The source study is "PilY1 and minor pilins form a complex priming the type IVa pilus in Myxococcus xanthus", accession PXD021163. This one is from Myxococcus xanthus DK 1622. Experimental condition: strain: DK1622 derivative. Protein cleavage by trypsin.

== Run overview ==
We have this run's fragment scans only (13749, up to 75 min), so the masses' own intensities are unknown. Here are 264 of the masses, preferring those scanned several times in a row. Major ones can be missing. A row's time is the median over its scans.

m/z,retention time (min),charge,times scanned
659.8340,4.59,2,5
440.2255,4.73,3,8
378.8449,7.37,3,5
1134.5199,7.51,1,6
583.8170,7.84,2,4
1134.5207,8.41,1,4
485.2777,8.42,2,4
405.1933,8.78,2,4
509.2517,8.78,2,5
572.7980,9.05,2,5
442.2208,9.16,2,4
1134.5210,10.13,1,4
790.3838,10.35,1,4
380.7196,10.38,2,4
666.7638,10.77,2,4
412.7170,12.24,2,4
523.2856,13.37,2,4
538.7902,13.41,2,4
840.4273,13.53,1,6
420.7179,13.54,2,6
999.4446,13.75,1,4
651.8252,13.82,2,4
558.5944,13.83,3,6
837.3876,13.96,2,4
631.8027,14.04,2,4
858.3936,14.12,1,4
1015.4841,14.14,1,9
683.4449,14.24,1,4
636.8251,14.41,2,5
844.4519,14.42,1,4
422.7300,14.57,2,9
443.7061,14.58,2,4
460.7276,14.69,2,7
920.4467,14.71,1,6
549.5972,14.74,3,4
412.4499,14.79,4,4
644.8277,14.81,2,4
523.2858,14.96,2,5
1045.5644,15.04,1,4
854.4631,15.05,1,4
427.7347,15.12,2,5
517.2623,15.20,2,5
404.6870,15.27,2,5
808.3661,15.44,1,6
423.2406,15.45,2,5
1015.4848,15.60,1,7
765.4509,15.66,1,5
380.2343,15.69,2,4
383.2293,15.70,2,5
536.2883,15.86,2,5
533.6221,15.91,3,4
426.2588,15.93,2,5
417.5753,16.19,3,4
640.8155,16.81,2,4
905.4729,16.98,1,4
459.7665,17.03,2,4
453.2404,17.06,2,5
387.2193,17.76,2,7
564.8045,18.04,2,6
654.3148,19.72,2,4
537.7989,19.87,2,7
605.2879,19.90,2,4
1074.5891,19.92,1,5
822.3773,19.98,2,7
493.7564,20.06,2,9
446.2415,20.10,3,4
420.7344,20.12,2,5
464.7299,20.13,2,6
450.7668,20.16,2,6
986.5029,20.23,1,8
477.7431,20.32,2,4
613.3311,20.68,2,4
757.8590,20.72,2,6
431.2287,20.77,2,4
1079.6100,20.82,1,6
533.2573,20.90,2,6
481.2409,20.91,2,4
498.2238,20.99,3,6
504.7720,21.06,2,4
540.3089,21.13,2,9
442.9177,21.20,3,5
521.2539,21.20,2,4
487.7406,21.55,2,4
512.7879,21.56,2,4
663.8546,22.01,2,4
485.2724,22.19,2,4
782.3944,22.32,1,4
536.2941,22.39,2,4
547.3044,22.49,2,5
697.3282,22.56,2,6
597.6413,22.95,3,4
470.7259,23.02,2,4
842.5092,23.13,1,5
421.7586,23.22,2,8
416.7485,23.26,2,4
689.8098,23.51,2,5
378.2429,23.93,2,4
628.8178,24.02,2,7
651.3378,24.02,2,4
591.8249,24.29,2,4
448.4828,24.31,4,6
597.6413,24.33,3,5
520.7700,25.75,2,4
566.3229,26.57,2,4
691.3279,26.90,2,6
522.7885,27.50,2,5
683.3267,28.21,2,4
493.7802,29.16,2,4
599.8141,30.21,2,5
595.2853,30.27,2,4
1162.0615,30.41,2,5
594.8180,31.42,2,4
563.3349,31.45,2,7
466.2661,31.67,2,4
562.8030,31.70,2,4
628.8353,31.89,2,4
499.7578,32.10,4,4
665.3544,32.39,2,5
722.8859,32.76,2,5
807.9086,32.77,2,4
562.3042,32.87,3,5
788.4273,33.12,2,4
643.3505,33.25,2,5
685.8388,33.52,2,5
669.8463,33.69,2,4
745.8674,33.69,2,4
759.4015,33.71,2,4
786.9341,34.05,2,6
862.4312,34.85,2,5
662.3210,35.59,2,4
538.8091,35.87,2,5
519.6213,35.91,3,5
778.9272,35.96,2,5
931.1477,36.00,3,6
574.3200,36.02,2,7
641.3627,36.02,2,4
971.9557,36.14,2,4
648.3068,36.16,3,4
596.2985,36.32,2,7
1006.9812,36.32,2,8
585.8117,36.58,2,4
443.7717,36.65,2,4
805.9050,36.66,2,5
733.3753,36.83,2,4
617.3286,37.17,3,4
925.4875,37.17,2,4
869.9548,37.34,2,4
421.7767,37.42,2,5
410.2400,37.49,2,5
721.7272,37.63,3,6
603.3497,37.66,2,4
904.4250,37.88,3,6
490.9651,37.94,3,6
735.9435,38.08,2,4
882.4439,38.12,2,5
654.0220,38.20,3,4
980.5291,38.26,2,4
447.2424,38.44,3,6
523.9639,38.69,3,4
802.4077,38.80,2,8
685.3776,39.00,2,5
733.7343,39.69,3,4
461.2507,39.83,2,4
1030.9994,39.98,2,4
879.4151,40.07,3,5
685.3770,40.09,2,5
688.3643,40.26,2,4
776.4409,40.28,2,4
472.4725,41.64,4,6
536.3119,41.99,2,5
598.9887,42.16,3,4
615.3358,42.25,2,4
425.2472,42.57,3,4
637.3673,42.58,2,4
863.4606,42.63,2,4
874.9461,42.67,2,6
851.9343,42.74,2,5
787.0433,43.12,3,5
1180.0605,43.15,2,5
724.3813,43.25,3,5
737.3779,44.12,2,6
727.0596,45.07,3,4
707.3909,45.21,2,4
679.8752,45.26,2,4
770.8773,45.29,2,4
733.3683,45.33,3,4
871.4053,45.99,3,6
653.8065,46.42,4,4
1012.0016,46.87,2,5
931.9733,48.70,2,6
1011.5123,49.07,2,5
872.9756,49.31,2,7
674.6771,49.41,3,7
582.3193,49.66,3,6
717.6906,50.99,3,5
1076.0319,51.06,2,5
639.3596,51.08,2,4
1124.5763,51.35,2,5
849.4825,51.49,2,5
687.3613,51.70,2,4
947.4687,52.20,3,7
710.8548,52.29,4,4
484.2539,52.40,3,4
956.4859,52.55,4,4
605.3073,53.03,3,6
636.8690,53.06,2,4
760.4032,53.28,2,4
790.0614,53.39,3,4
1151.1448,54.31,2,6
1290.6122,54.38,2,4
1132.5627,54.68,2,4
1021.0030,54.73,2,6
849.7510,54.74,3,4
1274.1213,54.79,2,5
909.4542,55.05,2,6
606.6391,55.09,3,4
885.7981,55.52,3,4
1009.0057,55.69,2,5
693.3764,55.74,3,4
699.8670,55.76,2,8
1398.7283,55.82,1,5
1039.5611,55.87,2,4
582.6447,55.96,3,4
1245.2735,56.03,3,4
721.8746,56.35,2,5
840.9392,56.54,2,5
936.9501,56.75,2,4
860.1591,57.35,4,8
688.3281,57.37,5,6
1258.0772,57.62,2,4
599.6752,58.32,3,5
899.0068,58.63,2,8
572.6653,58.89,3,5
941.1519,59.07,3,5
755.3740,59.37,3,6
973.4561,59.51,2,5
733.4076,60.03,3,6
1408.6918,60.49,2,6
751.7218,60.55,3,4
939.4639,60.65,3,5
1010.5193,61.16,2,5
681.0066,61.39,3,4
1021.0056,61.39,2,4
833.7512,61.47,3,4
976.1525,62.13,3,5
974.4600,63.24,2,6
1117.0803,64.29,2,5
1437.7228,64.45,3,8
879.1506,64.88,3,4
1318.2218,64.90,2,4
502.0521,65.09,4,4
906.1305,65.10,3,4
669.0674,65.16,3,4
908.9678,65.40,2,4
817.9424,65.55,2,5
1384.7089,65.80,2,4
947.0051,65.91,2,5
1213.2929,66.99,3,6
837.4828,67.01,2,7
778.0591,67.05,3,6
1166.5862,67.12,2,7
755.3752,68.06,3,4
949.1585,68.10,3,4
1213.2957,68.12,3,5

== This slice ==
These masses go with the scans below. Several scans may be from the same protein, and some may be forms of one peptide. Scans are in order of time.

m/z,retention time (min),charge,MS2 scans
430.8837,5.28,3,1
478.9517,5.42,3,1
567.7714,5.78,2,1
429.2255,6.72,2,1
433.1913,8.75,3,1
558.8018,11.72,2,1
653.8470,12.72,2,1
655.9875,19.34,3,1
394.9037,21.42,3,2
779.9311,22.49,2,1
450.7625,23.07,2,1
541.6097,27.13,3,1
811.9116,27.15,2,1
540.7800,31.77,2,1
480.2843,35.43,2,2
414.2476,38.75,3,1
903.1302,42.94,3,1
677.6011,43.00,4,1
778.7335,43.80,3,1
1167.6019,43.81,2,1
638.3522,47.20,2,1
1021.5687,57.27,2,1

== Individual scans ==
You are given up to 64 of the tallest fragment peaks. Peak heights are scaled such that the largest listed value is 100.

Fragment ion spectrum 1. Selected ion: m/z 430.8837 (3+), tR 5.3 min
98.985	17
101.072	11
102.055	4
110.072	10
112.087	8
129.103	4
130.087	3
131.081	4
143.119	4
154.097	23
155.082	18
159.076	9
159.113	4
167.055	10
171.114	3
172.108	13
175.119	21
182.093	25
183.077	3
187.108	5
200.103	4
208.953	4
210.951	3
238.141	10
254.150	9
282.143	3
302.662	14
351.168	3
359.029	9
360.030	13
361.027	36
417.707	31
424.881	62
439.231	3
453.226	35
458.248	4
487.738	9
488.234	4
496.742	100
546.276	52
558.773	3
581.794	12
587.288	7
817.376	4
Fragment matches:
m/z 175.12: y1
m/z 238.14: y4++
m/z 302.66: y5++
m/z 417.71: y7++
m/z 453.23: y8++
m/z 496.74: y9++
m/z 546.28: y10++
m/z 581.79: y11++
m/z 200.10: b2
m/z 558.77: b11++
m/z 458.25: y4-NH3
m/z 587.29: y5-NH3
m/z 817.38: y7-NH3
m/z 487.74: y9-H2O++
m/z 488.23: y9-NH3++
m/z 182.09: b2-H2O
m/z 183.08: b2-NH3
m/z 282.14: b3-NH3
m/z 439.23: b5-H2O
m/z 101.07: a1
m/z 172.11: a2
m/z 424.88: prec-H2O+++
m/z 131.08: internal SA-CO
m/z 143.12: internal AV-CO
m/z 159.08: internal SA
m/z 159.11: internal VS-CO
m/z 171.11: internal AV
m/z 187.11: internal VS
m/z 102.06: imm(E)
m/z 112.09: imm(R-NH3)
Best match: QAVSATEEGSRR (prob. 99%)
Protein: Methyl accepting chemotaxis protein (mcp, Q1D8X3)

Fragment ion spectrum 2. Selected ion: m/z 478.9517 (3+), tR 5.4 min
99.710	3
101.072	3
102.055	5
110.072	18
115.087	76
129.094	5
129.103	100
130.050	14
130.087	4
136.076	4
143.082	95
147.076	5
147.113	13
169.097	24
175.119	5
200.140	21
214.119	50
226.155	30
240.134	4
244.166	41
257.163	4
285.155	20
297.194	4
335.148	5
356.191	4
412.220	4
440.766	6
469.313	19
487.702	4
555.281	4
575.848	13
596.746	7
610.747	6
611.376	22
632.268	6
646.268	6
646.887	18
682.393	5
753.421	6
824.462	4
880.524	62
Fragment matches:
m/z 147.11: y1
m/z 244.17: y2
m/z 469.31: y4
m/z 880.52: y9
m/z 440.77: y9++
m/z 575.85: y12++
m/z 646.89: y14++
m/z 143.08: b2
m/z 214.12: b3
m/z 285.16: b4
m/z 356.19: b5
m/z 824.46: b10
m/z 129.10: y1-H2O
m/z 130.09: y1-NH3
m/z 226.16: y2-H2O
m/z 115.09: a2
m/z 257.16: a4
m/z 169.10: internal PA
m/z 200.14: internal AK
m/z 240.13: internal AAP
m/z 297.19: internal AKP
m/z 412.22: internal PATAA
Best match: AAAAAAKPATAAPKPK (prob. 99%)
Protein: DUF2914 domain-containing protein (MXAN_2025, Q1DAR9)

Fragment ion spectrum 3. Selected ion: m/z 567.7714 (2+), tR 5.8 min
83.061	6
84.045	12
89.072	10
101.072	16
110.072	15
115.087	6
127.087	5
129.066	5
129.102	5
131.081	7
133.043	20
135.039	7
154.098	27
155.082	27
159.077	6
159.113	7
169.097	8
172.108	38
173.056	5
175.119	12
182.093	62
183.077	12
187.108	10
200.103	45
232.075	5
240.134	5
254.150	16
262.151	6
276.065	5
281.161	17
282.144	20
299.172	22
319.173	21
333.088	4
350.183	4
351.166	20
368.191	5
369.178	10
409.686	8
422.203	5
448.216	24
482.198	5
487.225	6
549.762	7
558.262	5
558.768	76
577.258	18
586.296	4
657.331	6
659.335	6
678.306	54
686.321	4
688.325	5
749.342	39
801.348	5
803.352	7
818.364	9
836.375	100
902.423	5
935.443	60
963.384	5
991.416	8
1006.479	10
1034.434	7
Fragment matches:
m/z 175.12: y1
m/z 262.15: y2
m/z 319.17: y3
m/z 448.22: y4
m/z 577.26: y5
m/z 678.31: y6
m/z 749.34: y7
m/z 836.38: y8
m/z 935.44: y9
m/z 1006.48: y10
m/z 200.10: b2
m/z 299.17: b3
m/z 818.36: y8-H2O
m/z 409.69: y8-H2O++
m/z 182.09: b2-H2O
m/z 183.08: b2-NH3
m/z 281.16: b3-H2O
m/z 282.14: b3-NH3
m/z 368.19: b4-H2O
m/z 369.18: b4-NH3
m/z 101.07: a1
m/z 172.11: a2
m/z 558.77: prec-H2O++
m/z 131.08: internal SA-CO
m/z 159.08: internal SA
m/z 159.11: internal VS-CO
m/z 169.10: internal VS-H2O
m/z 187.11: internal VS
m/z 84.05: imm(E-H2O)
Best match: QAVSATEEGSR (prob. 99%)
Protein: Methyl accepting chemotaxis protein (mcp, Q1D8X3)

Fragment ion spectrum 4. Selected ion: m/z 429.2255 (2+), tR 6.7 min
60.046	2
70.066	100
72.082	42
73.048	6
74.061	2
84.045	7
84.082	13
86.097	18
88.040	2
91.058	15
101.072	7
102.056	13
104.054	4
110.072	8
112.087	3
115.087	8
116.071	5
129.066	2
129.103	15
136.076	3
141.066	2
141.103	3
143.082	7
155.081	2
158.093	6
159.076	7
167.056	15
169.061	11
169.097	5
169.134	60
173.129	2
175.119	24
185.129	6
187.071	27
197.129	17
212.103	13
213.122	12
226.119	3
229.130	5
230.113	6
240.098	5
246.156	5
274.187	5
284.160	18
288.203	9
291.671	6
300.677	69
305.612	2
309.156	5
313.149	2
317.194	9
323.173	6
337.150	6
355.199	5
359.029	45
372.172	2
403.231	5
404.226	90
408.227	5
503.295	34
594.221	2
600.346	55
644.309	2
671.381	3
Fragment matches:
m/z 175.12: y1
m/z 246.16: y2
m/z 317.19: y3
m/z 404.23: y4
m/z 503.30: y5
m/z 600.35: y6
m/z 300.68: y6++
m/z 671.38: y7
m/z 187.07: b2
m/z 158.09: y1-NH3
m/z 229.13: y2-NH3
m/z 291.67: y6-H2O++
m/z 169.06: b2-H2O
m/z 240.10: b3-H2O
m/z 337.15: b4-H2O
m/z 102.06: a1
m/z 159.08: a2
m/z 230.11: a3
m/z 101.07: internal GA-CO
m/z 115.09: internal AA-CO
m/z 129.07: internal GA
m/z 141.10: internal AP-CO
m/z 143.08: internal AA
m/z 169.10: internal AP
m/z 169.13: internal PV-CO
m/z 197.13: internal PV
m/z 226.12: internal GAP
m/z 284.16: internal PVS
m/z 355.20: internal APVS
m/z 60.05: imm(S)
m/z 70.07: imm(P)
m/z 72.08: imm(V)
m/z 84.05: imm(E-H2O)
m/z 112.09: imm(R-NH3)
Best match: EGAPVSAAR (prob. 99%)
Protein: Uncharacterized protein (MXAN_6751, Q1CXK5)

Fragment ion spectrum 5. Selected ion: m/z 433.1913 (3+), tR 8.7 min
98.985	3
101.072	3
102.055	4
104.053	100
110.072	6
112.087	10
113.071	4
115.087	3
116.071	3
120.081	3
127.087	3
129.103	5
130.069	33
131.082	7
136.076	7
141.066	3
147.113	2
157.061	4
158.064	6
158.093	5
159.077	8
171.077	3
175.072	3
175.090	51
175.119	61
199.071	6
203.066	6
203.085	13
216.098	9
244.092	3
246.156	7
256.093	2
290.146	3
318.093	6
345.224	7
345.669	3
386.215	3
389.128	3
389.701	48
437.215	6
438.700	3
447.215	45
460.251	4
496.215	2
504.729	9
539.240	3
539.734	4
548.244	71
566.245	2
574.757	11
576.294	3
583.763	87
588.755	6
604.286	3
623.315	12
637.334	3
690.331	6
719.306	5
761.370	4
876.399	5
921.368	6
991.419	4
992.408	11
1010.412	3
Fragment matches:
m/z 175.12: y1
m/z 290.15: y2
m/z 437.22: y3
m/z 389.70: y6++
m/z 447.22: y7++
m/z 504.73: y8++
m/z 548.24: y9++
m/z 583.76: y10++
m/z 203.09: b2
m/z 158.09: y1-NH3
m/z 576.29: y4-NH3
m/z 690.33: y5-NH3
m/z 345.67: y5-NH3++
m/z 761.37: y6-NH3
m/z 876.40: y7-NH3
m/z 438.70: y7-NH3++
m/z 991.42: y8-NH3
m/z 496.22: y8-NH3++
m/z 539.24: y9-H2O++
m/z 539.73: y9-NH3++
m/z 574.76: y10-H2O++
m/z 175.09: a2
m/z 131.08: internal AS-CO
m/z 141.07: internal AS-H2O
m/z 159.08: internal AS
m/z 175.07: internal SD-CO
m/z 203.07: internal SD
m/z 318.09: internal SDD
m/z 389.13: internal ASDD
m/z 104.05: imm(M)
m/z 112.09: imm(R-NH3)
m/z 120.08: imm(F)
Best match: MASDDANRFDR (prob. 99%)
Protein: Uncharacterized protein (MXAN_6751, Q1CXK5)

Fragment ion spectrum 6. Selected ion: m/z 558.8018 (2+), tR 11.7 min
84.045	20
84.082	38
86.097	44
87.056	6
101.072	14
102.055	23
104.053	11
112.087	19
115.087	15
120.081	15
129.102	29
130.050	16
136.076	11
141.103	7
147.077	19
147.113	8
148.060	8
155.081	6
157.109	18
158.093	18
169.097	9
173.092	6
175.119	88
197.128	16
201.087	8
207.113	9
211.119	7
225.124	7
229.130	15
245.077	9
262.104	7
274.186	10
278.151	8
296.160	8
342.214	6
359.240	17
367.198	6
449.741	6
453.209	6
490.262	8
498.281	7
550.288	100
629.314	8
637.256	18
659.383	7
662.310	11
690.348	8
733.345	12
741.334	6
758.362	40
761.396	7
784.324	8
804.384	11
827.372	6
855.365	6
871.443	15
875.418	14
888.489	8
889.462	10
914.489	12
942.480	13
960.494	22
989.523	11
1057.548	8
Fragment matches:
m/z 175.12: y1
m/z 359.24: y3
m/z 761.40: y7
m/z 889.46: y8
m/z 960.49: y9
m/z 498.28: b5
m/z 629.31: b6
m/z 758.36: b7
m/z 871.44: b8
m/z 942.48: b9
m/z 157.11: y1-H2O
m/z 158.09: y1-NH3
m/z 229.13: y2-NH3
m/z 342.21: y3-NH3
m/z 211.12: b2-NH3
m/z 741.33: b7-NH3
m/z 914.49: a9
m/z 550.29: prec-NH3++
m/z 84.05: imm(E-H2O)
m/z 86.10: imm(L/I)
m/z 101.07: imm(Q)
m/z 102.06: imm(E)
m/z 104.05: imm(M)
m/z 112.09: imm(R-NH3)
Best match: RAQAAMELAR (prob. 99%)
Protein: Methyl accepting chemotaxis protein (mcp, Q1D8X3)

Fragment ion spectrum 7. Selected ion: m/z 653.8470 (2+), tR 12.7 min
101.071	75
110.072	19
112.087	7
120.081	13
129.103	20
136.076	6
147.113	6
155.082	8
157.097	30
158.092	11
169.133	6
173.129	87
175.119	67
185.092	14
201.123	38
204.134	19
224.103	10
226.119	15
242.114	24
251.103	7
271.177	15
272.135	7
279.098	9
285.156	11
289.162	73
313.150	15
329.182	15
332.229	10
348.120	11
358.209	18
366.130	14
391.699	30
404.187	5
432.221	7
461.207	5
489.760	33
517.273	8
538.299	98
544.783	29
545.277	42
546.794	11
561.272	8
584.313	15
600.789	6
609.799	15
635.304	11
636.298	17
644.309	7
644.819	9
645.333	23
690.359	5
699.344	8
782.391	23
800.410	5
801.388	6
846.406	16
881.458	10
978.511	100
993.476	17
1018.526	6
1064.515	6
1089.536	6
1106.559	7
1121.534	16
Fragment matches:
m/z 175.12: y1
m/z 289.16: y2
m/z 404.19: y3
m/z 517.27: y4
m/z 645.33: y5
m/z 782.39: y6
m/z 391.70: y6++
m/z 881.46: y7
m/z 978.51: y8
m/z 489.76: y8++
m/z 1106.56: y9
m/z 201.12: b2
m/z 329.18: b3
m/z 1018.53: b9
m/z 158.09: y1-NH3
m/z 272.14: y2-NH3
m/z 1089.54: y9-NH3
m/z 544.78: y9-H2O++
m/z 545.28: y9-NH3++
m/z 173.13: a2
m/z 226.12: internal QP
m/z 690.36: internal PVHQLD
m/z 101.07: imm(Q)
m/z 110.07: imm(H)
m/z 112.09: imm(R-NH3)
Best match: SIQPVHQLDNR (prob. 99%)
Protein: Peptidase, M19 family (MXAN_3638, Q1D698)
Probable co-eluting peptide: SPGAFFDHDKGK/2 at m/z 653.31, with y1 147.11, b2 185.09, y2 204.13, b3 242.11, b4 313.15, y3 332.23, y5 584.31, y6 699.34, y7 846.41, y8 993.48, y9 1064.52, y10 1121.53

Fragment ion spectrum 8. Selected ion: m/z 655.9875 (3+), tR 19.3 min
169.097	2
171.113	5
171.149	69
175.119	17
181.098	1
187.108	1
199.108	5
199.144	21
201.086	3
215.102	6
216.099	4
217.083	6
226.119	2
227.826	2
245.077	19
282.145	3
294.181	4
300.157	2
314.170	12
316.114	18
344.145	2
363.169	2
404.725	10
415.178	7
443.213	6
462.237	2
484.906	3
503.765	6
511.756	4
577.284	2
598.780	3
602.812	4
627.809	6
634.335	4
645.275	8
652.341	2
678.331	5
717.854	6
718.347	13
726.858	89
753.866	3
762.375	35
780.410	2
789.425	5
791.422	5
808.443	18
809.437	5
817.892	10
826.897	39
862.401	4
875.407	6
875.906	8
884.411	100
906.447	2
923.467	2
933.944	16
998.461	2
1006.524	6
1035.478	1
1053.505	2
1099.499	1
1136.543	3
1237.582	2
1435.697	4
Fragment matches:
m/z 175.12: y1
m/z 808.44: y7
m/z 404.73: y7++
m/z 923.47: y8
m/z 462.24: y8++
m/z 577.28: y10++
m/z 627.81: y11++
m/z 678.33: y12++
m/z 726.86: y13++
m/z 762.38: y14++
m/z 826.90: y15++
m/z 884.41: y16++
m/z 933.94: y17++
m/z 199.14: b2
m/z 314.17: b3
m/z 443.21: b4
m/z 791.42: y7-NH3
m/z 906.45: y8-NH3
m/z 1035.48: y9-NH3
m/z 1136.54: y10-NH3
m/z 1237.58: y11-NH3
m/z 717.85: y13-H2O++
m/z 718.35: y13-NH3++
m/z 753.87: y14-NH3++
m/z 817.89: y15-H2O++
m/z 875.41: y16-H2O++
m/z 875.91: y16-NH3++
m/z 171.15: a2
m/z 169.10: internal AP
m/z 171.11: internal GL
m/z 181.10: internal PT-H2O
m/z 187.11: internal VD-CO
m/z 199.11: internal PT
m/z 201.09: internal EA
m/z 215.10: internal VD
m/z 217.08: internal DE-CO
m/z 245.08: internal DE
m/z 282.15: internal PTT-H2O
m/z 300.16: internal PTT
m/z 316.11: internal DEA
m/z 344.15: internal VDE
m/z 645.28: internal PTTTED
Best match: VVDEAPTTTEDYSGGLRR (prob. 50%); VVDEAPTTTEDYSGGIRR (prob. 50%)
Mass alone cannot separate the I and L versions.
Protein: Uncharacterized protein (MXAN_6751, Q1CXK5)

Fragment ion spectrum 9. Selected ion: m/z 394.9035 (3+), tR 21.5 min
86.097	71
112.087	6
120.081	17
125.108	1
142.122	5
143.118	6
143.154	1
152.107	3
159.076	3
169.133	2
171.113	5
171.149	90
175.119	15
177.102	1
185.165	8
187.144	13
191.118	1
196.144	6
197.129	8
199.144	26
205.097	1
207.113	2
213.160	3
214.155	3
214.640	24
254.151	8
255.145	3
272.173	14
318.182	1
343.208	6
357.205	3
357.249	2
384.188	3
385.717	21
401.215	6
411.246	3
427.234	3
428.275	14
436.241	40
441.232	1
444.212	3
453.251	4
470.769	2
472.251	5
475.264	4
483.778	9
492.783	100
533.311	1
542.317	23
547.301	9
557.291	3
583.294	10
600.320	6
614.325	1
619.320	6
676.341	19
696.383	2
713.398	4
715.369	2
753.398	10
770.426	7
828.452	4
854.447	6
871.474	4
Fragment matches:
m/z 175.12: y1
m/z 272.17: y2
m/z 428.28: y3
m/z 214.64: y3++
m/z 600.32: y5
m/z 357.21: y6++
m/z 770.43: y7
m/z 385.72: y7++
m/z 871.47: y8
m/z 436.24: y8++
m/z 492.78: y9++
m/z 542.32: y10++
m/z 199.14: b2
m/z 255.15: y2-NH3
m/z 411.25: y3-NH3
m/z 583.29: y5-NH3
m/z 696.38: y6-NH3
m/z 753.40: y7-NH3
m/z 854.45: y8-NH3
m/z 427.23: y8-H2O++
m/z 483.78: y9-H2O++
m/z 533.31: y10-H2O++
m/z 171.15: a2
m/z 143.12: internal GL-CO
m/z 159.08: internal TG
m/z 171.11: internal GL
m/z 185.17: internal VL-CO
m/z 213.16: internal VL
m/z 86.10: imm(L/I)
m/z 112.09: imm(R-NH3)
Best match: VVLTGLGDRPR (prob. 99%)
Protein: Uncharacterized protein (MXAN_6751, Q1CXK5)

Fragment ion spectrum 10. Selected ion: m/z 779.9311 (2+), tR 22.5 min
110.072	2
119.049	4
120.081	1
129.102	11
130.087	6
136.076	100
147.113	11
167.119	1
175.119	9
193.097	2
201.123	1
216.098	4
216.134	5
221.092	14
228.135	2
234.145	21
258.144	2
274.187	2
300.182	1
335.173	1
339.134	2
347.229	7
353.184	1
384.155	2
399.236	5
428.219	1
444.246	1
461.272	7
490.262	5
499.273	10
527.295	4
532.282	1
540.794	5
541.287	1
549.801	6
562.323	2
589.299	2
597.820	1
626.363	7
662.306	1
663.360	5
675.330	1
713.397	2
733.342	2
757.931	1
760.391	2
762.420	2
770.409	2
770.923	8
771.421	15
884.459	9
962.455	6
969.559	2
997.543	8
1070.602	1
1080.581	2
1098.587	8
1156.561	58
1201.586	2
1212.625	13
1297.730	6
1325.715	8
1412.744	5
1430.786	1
Fragment matches:
m/z 147.11: y1
m/z 234.15: y2
m/z 347.23: y3
m/z 461.27: y4
m/z 562.32: y5
m/z 399.24: b3
m/z 527.30: b4
m/z 626.36: b5
m/z 713.40: b6
m/z 770.41: b7
m/z 884.46: b8
m/z 997.54: b9
m/z 499.27: b9++
m/z 1098.59: b10
m/z 549.80: b10++
m/z 1212.63: b11
m/z 1325.72: b12
m/z 663.36: b12++
m/z 1412.74: b13
m/z 129.10: y1-H2O
m/z 130.09: y1-NH3
m/z 216.13: y2-H2O
m/z 444.25: y4-NH3
m/z 490.26: b9-H2O++
m/z 1080.58: b10-H2O
m/z 540.79: b10-H2O++
m/z 541.29: b10-NH3++
m/z 597.82: b11-H2O++
m/z 1070.60: a10
m/z 1297.73: a12
m/z 770.92: prec-H2O++
m/z 771.42: prec-NH3++
m/z 201.12: internal LS
m/z 216.10: internal TN
m/z 228.14: internal QV
Best match: RIEQVSGNLTNLSK (prob. 99%)
Protein: Methyl accepting chemotaxis protein (mcp, Q1D8X3)

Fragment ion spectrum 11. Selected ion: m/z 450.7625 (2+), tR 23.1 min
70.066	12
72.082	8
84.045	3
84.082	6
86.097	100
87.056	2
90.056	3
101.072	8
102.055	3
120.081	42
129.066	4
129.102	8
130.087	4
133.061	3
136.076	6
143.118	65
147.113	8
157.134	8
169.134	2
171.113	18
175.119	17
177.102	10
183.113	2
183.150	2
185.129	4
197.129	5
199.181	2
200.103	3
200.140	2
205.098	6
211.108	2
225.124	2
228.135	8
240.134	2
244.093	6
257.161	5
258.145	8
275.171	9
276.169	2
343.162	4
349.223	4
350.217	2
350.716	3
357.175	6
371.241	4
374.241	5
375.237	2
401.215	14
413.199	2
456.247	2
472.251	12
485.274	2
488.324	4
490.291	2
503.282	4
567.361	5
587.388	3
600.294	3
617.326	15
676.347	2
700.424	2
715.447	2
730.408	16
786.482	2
Fragment matches:
m/z 147.11: y1
m/z 275.17: y2
m/z 374.24: y3
m/z 503.28: y4
m/z 617.33: y5
m/z 730.41: y6
m/z 171.11: b2
m/z 129.10: y1-H2O
m/z 130.09: y1-NH3
m/z 257.16: y2-H2O
m/z 258.15: y2-NH3
m/z 485.27: y4-H2O
m/z 600.29: y5-NH3
m/z 143.12: a2
m/z 200.14: internal LN-CO
m/z 228.14: internal LN
m/z 244.09: internal NE
m/z 343.16: internal NEV
m/z 357.18: internal LNE
m/z 456.25: internal LNEV
m/z 72.08: imm(V)
m/z 84.05: imm(E-H2O)
m/z 84.08: imm(K-NH3)
m/z 86.10: imm(L/I)
m/z 87.06: imm(N)
m/z 101.07: imm(Q)
m/z 102.06: imm(E)
Best match: GLLNEVQK (prob. 99%)
Protein: Methyl accepting chemotaxis protein (mcp, Q1D8X3)

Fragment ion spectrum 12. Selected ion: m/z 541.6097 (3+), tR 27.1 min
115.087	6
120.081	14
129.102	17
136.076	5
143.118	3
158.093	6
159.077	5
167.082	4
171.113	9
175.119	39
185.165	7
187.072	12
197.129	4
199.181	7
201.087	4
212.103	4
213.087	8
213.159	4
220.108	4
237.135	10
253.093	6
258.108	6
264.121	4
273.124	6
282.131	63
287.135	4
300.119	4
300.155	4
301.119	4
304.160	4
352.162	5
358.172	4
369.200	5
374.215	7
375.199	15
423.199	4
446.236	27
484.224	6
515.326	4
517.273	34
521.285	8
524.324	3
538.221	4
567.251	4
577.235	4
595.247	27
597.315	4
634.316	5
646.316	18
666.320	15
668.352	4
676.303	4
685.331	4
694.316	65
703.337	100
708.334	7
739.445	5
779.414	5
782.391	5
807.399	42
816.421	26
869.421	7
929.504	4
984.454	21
Fragment matches:
m/z 175.12: y1
m/z 304.16: y2
m/z 375.20: y3
m/z 446.24: y4
m/z 517.27: y5
m/z 646.32: y6
m/z 703.34: y7
m/z 816.42: y8
m/z 929.50: y9
m/z 237.14: b2
m/z 352.16: b3
m/z 423.20: b4
m/z 212.10: b4++
m/z 538.22: b5
m/z 595.25: b6
m/z 694.32: b7
m/z 807.40: b8
m/z 158.09: y1-NH3
m/z 287.14: y2-NH3
m/z 358.17: y3-NH3
m/z 685.33: y7-H2O
m/z 577.24: b6-H2O
m/z 676.30: b7-H2O
m/z 567.25: a6
m/z 666.32: a7
m/z 143.12: internal LG-CO
m/z 159.08: internal DA-CO
m/z 171.11: internal LG
m/z 185.17: internal VL-CO
m/z 187.07: internal DA
m/z 201.09: internal EA
m/z 213.16: internal VL
m/z 253.09: internal HD
m/z 258.11: internal GEA
m/z 300.16: internal LGE
Best match: VHDADGVLLGEAAAER (prob. 99%)
Protein: Methyl accepting chemotaxis protein (mcp, Q1D8X3)

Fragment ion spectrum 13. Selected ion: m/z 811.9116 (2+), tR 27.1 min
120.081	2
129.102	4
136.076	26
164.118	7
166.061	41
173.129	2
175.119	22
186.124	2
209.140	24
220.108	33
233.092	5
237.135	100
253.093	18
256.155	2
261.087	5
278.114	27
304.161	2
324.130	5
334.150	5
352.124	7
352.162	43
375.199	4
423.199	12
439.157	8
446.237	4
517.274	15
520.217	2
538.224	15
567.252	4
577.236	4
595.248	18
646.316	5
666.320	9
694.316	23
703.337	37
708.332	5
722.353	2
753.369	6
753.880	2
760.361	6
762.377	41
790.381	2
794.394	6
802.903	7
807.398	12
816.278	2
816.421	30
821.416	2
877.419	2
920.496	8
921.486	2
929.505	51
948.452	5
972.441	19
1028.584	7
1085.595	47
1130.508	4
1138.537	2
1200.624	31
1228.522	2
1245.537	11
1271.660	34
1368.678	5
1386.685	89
Same neutral mass as scan 12, at another charge and at about the same time. The peaks in common include scan 12's y2, y3, y4, y5, y6, y7, y8 and y9.
Fragment matches:
m/z 175.12: y1
m/z 304.16: y2
m/z 375.20: y3
m/z 446.24: y4
m/z 517.27: y5
m/z 646.32: y6
m/z 703.34: y7
m/z 816.42: y8
m/z 929.51: y9
m/z 1085.60: y11
m/z 1200.62: y12
m/z 1271.66: y13
m/z 1386.69: y14
m/z 762.38: y15++
m/z 237.14: b2
m/z 352.16: b3
m/z 423.20: b4
m/z 538.22: b5
m/z 595.25: b6
m/z 694.32: b7
m/z 807.40: b8
m/z 1368.68: y14-H2O
m/z 753.37: y15-H2O++
m/z 334.15: b3-H2O
m/z 520.22: b5-H2O
m/z 577.24: b6-H2O
m/z 209.14: a2
m/z 567.25: a6
m/z 666.32: a7
m/z 802.90: prec-H2O++
m/z 253.09: internal HD
m/z 324.13: internal HDA
m/z 439.16: internal HDAD
Best match: VHDADGVLLGEAAAER (prob. 99%)
Protein: Methyl accepting chemotaxis protein (mcp, Q1D8X3)

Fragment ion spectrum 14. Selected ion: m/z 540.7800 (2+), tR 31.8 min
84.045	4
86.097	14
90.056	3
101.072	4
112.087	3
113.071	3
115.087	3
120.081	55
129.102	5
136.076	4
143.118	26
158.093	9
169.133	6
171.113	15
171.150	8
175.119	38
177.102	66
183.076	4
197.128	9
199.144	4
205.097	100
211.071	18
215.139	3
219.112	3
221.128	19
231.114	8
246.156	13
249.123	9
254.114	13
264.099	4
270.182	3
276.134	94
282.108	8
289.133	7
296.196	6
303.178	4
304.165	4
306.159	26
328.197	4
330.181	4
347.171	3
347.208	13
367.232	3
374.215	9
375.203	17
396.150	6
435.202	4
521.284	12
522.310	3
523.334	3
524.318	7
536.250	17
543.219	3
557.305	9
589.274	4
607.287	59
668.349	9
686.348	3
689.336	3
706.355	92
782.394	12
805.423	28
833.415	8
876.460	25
Fragment matches:
m/z 175.12: y1
m/z 306.16: y2
m/z 435.20: y3
m/z 536.25: y4
m/z 607.29: y5
m/z 706.36: y6
m/z 805.42: y7
m/z 876.46: y8
m/z 205.10: b2
m/z 276.13: b3
m/z 375.20: b4
m/z 158.09: y1-NH3
m/z 289.13: y2-NH3
m/z 589.27: y5-H2O
m/z 177.10: a2
m/z 347.21: a4
m/z 143.12: internal AV-CO
m/z 171.11: internal AV
m/z 171.15: internal VV-CO
m/z 199.14: internal VV
m/z 219.11: internal FA
m/z 270.18: internal AVV
m/z 84.05: imm(E-H2O)
m/z 112.09: imm(R-NH3)
m/z 120.08: imm(F)
Best match: GFAVVATEMR (prob. 99%)
Protein: Methyl accepting chemotaxis protein (mcp, Q1D8X3)

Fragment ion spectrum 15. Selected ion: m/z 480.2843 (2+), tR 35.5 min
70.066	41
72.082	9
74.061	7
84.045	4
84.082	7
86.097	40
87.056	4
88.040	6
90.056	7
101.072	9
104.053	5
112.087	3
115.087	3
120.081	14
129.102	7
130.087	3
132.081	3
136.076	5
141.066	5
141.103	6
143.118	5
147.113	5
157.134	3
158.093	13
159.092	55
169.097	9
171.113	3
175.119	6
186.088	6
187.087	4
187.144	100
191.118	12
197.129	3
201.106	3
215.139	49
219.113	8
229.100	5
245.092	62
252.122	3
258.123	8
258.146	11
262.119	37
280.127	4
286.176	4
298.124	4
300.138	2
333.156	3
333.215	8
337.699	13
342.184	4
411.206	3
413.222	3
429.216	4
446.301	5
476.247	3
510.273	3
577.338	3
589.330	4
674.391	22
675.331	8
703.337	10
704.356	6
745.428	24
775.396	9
Fragment matches:
m/z 147.11: y1
m/z 333.22: y3
m/z 446.30: y4
m/z 577.34: y5
m/z 674.39: y6
m/z 337.70: y6++
m/z 745.43: y7
m/z 215.14: b2
m/z 286.18: b3
m/z 129.10: y1-H2O
m/z 130.09: y1-NH3
m/z 197.13: b2-H2O
m/z 74.06: a1
m/z 187.14: a2
m/z 141.10: internal AP-CO
m/z 169.10: internal AP
m/z 201.11: internal PM-CO
m/z 229.10: internal PM
m/z 300.14: internal APM
m/z 342.18: internal PML
m/z 413.22: internal LAPM
m/z 429.22: internal PMLS
m/z 70.07: imm(P)
m/z 72.08: imm(V)
m/z 84.08: imm(K-NH3)
m/z 86.10: imm(L/I)
m/z 104.05: imm(M)
Best match: TLAPMLSVK (prob. 99%)
Protein: Methyl accepting chemotaxis protein (mcp, Q1D8X3)

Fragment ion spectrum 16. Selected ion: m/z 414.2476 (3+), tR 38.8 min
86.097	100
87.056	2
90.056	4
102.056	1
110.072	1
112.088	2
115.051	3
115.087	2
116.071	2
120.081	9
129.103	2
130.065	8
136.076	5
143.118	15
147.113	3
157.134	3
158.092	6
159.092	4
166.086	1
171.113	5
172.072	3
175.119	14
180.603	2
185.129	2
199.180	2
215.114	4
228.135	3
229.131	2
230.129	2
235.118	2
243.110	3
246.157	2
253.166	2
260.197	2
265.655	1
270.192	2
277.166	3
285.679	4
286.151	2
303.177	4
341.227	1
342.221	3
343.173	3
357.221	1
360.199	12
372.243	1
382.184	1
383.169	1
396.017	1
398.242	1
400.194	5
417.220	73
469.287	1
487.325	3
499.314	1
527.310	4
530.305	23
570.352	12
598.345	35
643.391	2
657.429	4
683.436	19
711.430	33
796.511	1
Fragment matches:
m/z 175.12: y1
m/z 246.16: y2
m/z 303.18: y3
m/z 360.20: y4
m/z 180.60: y4++
m/z 417.22: y5
m/z 530.31: y6
m/z 265.66: y6++
m/z 643.39: y7
m/z 270.19: b2
m/z 341.23: b3
m/z 527.31: b4
m/z 598.35: b5
m/z 711.43: b6
m/z 158.09: y1-NH3
m/z 229.13: y2-NH3
m/z 286.15: y3-NH3
m/z 343.17: y4-NH3
m/z 400.19: y5-NH3
m/z 253.17: b2-NH3
m/z 499.31: a4
m/z 570.35: a5
m/z 683.44: a6
m/z 87.06: internal GG-CO
m/z 115.05: internal GG
m/z 143.12: internal LG-CO
m/z 157.13: internal AL-CO
m/z 171.11: internal LG
m/z 172.07: internal GGG
m/z 185.13: internal AL
m/z 228.14: internal LGG
m/z 243.11: internal GGGA
m/z 86.10: imm(L/I)
m/z 112.09: imm(R-NH3)
m/z 159.09: imm(W)
Best match: LRAWALLGGGAR (prob. 99%)
Protein: Uncharacterized protein (MXAN_6751, Q1CXK5)

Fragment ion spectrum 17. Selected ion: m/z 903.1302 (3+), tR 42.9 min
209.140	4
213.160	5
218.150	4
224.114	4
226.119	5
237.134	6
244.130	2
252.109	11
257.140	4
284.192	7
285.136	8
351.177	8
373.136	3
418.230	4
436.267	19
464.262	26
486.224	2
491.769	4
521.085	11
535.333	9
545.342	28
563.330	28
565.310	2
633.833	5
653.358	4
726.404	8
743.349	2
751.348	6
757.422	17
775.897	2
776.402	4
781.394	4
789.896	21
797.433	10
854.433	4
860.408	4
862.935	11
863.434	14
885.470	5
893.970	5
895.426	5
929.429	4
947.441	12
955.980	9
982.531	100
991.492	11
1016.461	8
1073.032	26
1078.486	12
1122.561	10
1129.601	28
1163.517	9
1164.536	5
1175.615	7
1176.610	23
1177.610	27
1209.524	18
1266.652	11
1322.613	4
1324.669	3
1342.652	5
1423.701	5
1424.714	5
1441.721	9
Fragment matches:
m/z 545.34: y5
m/z 757.42: y7
m/z 885.47: y8
m/z 982.53: y9
m/z 491.77: y9++
m/z 1129.60: y10
m/z 565.31: y10++
m/z 1266.65: y11
m/z 633.83: y11++
m/z 862.94: y17++
m/z 955.98: y18++
m/z 991.49: y19++
m/z 1073.03: y20++
m/z 1122.56: y21++
m/z 213.16: b2
m/z 464.26: b4
m/z 563.33: b5
m/z 797.43: b7
m/z 1342.65: b13
m/z 1441.72: b14
m/z 789.90: b15++
m/z 863.43: b16++
m/z 1423.70: b14-H2O
m/z 854.43: b16-H2O++
m/z 436.27: a4
m/z 535.33: a5
m/z 209.14: internal HV-CO
m/z 224.11: internal NH-CO
m/z 226.12: internal PQ
m/z 237.13: internal HV
m/z 252.11: internal NH
m/z 257.14: internal HF-CO
m/z 285.14: internal HF
m/z 351.18: internal VNH
m/z 1424.71: b14-H2O isotope
Best match: IVNHVYAWGSGGTVHFPQPDGTLVR (prob. 99%)
Protein: Uncharacterized protein (MXAN_6751, Q1CXK5)

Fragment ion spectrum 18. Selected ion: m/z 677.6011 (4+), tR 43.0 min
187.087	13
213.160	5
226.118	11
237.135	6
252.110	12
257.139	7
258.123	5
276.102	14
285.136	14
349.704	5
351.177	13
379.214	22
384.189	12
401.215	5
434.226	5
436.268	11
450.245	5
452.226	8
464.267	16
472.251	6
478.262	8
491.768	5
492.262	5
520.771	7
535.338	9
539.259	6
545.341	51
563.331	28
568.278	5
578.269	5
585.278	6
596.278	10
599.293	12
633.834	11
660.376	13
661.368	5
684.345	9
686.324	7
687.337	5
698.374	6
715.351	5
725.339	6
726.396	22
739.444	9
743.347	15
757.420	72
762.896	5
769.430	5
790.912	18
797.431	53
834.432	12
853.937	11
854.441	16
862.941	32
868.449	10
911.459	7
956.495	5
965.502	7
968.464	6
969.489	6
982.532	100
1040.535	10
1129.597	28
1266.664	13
The same neutral mass as scan 17, in a different charge state and at about the same time. The peaks in common include that scan's y5, y7, y9, y9++, y10, y11, y11++ and y17++.
Fragment matches:
m/z 545.34: y5
m/z 660.38: y6
m/z 757.42: y7
m/z 379.21: y7++
m/z 982.53: y9
m/z 491.77: y9++
m/z 1129.60: y10
m/z 1266.66: y11
m/z 633.83: y11++
m/z 790.91: y15++
m/z 834.43: y16++
m/z 862.94: y17++
m/z 213.16: b2
m/z 464.27: b4
m/z 563.33: b5
m/z 726.40: b6
m/z 797.43: b7
m/z 492.26: b8++
m/z 1040.54: b9
m/z 520.77: b9++
m/z 868.45: y8-NH3
m/z 853.94: y17-H2O++
m/z 965.50: b8-H2O
m/z 436.27: a4
m/z 535.34: a5
m/z 226.12: internal PQ
m/z 237.14: internal HV
m/z 252.11: internal NH
m/z 257.14: internal HF-CO
m/z 258.12: internal AW
m/z 285.14: internal HF
m/z 351.18: internal VNH
m/z 450.25: internal VNHV
m/z 854.44: y17-H2O++ isotope
Best match: IVNHVYAWGSGGTVHFPQPDGTLVR (prob. 99%)
Protein: Uncharacterized protein (MXAN_6751, Q1CXK5)

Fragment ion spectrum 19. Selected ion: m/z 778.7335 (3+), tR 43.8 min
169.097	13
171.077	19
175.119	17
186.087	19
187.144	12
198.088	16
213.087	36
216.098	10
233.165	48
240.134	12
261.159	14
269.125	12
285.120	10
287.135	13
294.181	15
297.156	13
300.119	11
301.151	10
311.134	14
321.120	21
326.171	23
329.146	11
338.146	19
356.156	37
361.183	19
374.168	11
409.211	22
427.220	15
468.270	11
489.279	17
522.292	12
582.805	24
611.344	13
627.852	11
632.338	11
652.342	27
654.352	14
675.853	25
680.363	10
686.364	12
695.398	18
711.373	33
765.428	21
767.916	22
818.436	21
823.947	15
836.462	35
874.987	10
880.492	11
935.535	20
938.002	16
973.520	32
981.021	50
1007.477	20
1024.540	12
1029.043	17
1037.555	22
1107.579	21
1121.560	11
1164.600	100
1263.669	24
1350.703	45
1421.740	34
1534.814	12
Fragment matches:
m/z 175.12: y1
m/z 361.18: y3
m/z 489.28: y4
m/z 652.34: y5
m/z 765.43: y6
m/z 836.46: y7
m/z 935.54: y8
m/z 468.27: y8++
m/z 1107.58: y10
m/z 1164.60: y11
m/z 582.81: y11++
m/z 1263.67: y12
m/z 632.34: y12++
m/z 1350.70: y13
m/z 675.85: y13++
m/z 1421.74: y14
m/z 711.37: y14++
m/z 1534.81: y15
m/z 767.92: y15++
m/z 818.44: y16++
m/z 874.99: y17++
m/z 981.02: y19++
m/z 1024.54: y20++
m/z 186.09: b3
m/z 287.14: b4
m/z 374.17: b5
m/z 269.13: b4-H2O
m/z 356.16: b5-H2O
m/z 198.09: internal GGT-H2O
m/z 213.09: internal PD
m/z 216.10: internal GGT
m/z 300.12: internal SPD
m/z 301.15: internal SVGG
m/z 326.17: internal PDL
m/z 329.15: internal VGGD
m/z 427.22: internal PDLT
m/z 611.34: internal PDLTLA
Best match: AGGTSPDLTLASVGGDVALYKGER (prob. 99%)
Protein: Uncharacterized protein (MXAN_6751, Q1CXK5)

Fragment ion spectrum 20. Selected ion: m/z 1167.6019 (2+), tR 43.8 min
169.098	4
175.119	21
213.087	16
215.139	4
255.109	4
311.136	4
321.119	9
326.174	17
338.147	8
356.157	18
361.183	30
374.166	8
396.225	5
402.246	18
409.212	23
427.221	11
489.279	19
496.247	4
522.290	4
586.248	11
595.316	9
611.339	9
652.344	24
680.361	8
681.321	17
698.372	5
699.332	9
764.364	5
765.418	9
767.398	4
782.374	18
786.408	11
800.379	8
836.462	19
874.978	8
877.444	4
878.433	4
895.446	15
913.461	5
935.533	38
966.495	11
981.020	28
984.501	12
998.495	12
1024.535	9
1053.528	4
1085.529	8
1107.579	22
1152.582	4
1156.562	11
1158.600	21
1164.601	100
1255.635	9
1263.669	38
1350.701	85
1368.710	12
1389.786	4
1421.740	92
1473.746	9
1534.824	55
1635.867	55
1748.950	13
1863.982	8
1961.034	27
Same neutral mass as scan 19, at another charge and at about the same time. Recurring here: scan 19's y11, y12, y13, y14, y15, y17++, y19++ and y20++.
Fragment matches:
m/z 175.12: y1
m/z 361.18: y3
m/z 489.28: y4
m/z 652.34: y5
m/z 765.42: y6
m/z 836.46: y7
m/z 935.53: y8
m/z 1107.58: y10
m/z 1164.60: y11
m/z 1263.67: y12
m/z 1350.70: y13
m/z 1421.74: y14
m/z 1534.82: y15
m/z 1635.87: y16
m/z 1748.95: y17
m/z 874.98: y17++
m/z 1863.98: y18
m/z 1961.03: y19
m/z 981.02: y19++
m/z 1024.54: y20++
m/z 374.17: b5
m/z 586.25: b7
m/z 699.33: b8
m/z 800.38: b9
m/z 913.46: b10
m/z 984.50: b11
m/z 356.16: b5-H2O
m/z 681.32: b8-H2O
m/z 782.37: b9-H2O
m/z 895.45: b10-H2O
m/z 966.50: b11-H2O
m/z 1053.53: b12-H2O
m/z 1152.58: b13-H2O
m/z 1158.60: prec-H2O++
m/z 213.09: internal PD
m/z 215.14: internal LT
m/z 427.22: internal PDLT
m/z 611.34: internal PDLTLA
Best match: AGGTSPDLTLASVGGDVALYKGER (prob. 99%)
Protein: Uncharacterized protein (MXAN_6751, Q1CXK5)

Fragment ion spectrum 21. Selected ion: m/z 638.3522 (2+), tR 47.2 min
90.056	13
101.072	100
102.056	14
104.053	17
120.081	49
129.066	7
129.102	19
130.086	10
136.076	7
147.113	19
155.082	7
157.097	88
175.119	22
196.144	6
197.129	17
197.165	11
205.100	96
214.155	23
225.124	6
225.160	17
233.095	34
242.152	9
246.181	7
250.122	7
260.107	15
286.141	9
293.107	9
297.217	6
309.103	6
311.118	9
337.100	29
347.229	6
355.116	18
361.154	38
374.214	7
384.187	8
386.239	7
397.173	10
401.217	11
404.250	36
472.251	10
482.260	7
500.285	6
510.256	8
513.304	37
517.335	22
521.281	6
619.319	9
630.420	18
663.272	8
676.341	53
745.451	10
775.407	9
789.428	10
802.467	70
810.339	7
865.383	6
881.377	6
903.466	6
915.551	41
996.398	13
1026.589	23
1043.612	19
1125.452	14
Fragment matches:
m/z 147.11: y1
m/z 246.18: y2
m/z 347.23: y3
m/z 404.25: y4
m/z 517.34: y5
m/z 630.42: y6
m/z 745.45: y7
m/z 802.47: y8
m/z 915.55: y9
m/z 1043.61: y10
m/z 233.10: b2
m/z 361.15: b3
m/z 129.10: y1-H2O
m/z 130.09: y1-NH3
m/z 386.24: y4-H2O
m/z 1026.59: y10-NH3
m/z 513.30: y10-H2O++
m/z 205.10: a2
m/z 214.16: internal QI-CO
m/z 242.15: internal QI
m/z 260.11: internal MQ
m/z 286.14: internal IGD
m/z 101.07: imm(Q)
m/z 104.05: imm(M)
Best match: TMQIGDIIGTVK (prob. 99%)
Protein: Methyl accepting chemotaxis protein (mcp, Q1D8X3)

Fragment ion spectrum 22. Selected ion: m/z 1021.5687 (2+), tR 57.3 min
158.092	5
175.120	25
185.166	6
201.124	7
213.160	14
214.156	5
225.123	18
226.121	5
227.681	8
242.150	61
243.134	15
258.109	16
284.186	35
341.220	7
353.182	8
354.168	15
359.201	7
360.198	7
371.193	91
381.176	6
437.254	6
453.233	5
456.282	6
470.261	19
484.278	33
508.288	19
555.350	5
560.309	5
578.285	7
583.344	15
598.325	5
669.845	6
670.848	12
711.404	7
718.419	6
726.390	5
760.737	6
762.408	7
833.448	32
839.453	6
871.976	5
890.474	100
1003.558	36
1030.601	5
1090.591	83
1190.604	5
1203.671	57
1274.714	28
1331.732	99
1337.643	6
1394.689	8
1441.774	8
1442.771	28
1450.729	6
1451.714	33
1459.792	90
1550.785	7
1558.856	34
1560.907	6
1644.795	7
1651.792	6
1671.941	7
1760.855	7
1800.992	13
Fragment matches:
m/z 175.12: y1
m/z 437.25: y3
m/z 508.29: y4
m/z 833.45: y7
m/z 890.47: y8
m/z 1003.56: y9
m/z 1090.59: y10
m/z 1203.67: y11
m/z 1274.71: y12
m/z 1331.73: y13
m/z 1459.79: y14
m/z 1558.86: y15
m/z 1671.94: y16
m/z 1800.99: y17
m/z 242.15: b2
m/z 371.19: b3
m/z 484.28: b4
m/z 583.34: b5
m/z 711.40: b6
m/z 839.45: b8
m/z 158.09: y1-NH3
m/z 1441.77: y14-H2O
m/z 1442.77: y14-NH3
m/z 225.12: b2-NH3
m/z 353.18: b3-H2O
m/z 354.17: b3-NH3
m/z 214.16: a2
m/z 456.28: a4
m/z 555.35: a5
m/z 185.17: internal LV-CO
m/z 201.12: internal LS
m/z 213.16: internal LV
m/z 243.13: internal EL
m/z 258.11: internal QE
m/z 341.22: internal LVQ
m/z 470.26: internal QELV
Best match: LQELVQGALSLGPEVAYVR (prob. 99%)
Protein: Methyl accepting chemotaxis protein (mcp, Q1D8X3)

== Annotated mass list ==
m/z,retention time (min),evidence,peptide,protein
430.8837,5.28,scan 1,QAVSATEEGSRR,mcp
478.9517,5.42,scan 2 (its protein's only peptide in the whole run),AAAAAAKPATAAPKPK,DUF2914 domain-containing protein (Q1DAR9) (rests on one peptide)
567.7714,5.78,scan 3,QAVSATEEGSR,mcp
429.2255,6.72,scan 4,EGAPVSAAR,Uncharacterized protein (Q1CXK5)
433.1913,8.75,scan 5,MASDDANRFDR,Uncharacterized protein (Q1CXK5)
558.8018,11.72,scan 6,RAQAAMELAR,mcp
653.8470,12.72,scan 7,SIQPVHQLDNR,"Peptidase, M19 family (Q1D698)"
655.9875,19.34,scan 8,VVDEAPTTTEDYSGGLRR (I or L uncertain),Uncharacterized protein (Q1CXK5)
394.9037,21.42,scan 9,VVLTGLGDRPR,Uncharacterized protein (Q1CXK5)
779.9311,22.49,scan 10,RIEQVSGNLTNLSK,mcp
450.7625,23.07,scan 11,GLLNEVQK,mcp
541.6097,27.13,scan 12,VHDADGVLLGEAAAER,mcp
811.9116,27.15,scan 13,VHDADGVLLGEAAAER,mcp
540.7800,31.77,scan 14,GFAVVATEMR,mcp
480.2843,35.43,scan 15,TLAPMLSVK,mcp
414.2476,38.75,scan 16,LRAWALLGGGAR,Uncharacterized protein (Q1CXK5)
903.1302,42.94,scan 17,IVNHVYAWGSGGTVHFPQPDGTLVR,Uncharacterized protein (Q1CXK5)
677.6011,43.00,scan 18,IVNHVYAWGSGGTVHFPQPDGTLVR,Uncharacterized protein (Q1CXK5)
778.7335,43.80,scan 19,AGGTSPDLTLASVGGDVALYKGER,Uncharacterized protein (Q1CXK5)
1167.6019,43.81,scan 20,AGGTSPDLTLASVGGDVALYKGER,Uncharacterized protein (Q1CXK5)
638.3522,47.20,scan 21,TMQIGDIIGTVK,mcp
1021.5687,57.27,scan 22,LQELVQGALSLGPEVAYVR,mcp

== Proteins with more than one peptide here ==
- Scans 1, 3, 6, 10, 11, 12, 13, 14, 15, 21 and 22: 10 peptides of Methyl accepting chemotaxis protein (mcp, Q1D8X3). These scans cover residues 74-82, 88-122, 365-376, 402-411, 426-433, 437-457 and 514-527 of its 538 residues.
- Scans 4, 5, 8, 9, 16, 17, 18, 19 and 20: 7 peptides of Uncharacterized protein (MXAN_6751, Q1CXK5). These scans cover residues 38-46, 115-132, 226-236, 250-285, 411-421 and 432-456 of its 470 residues.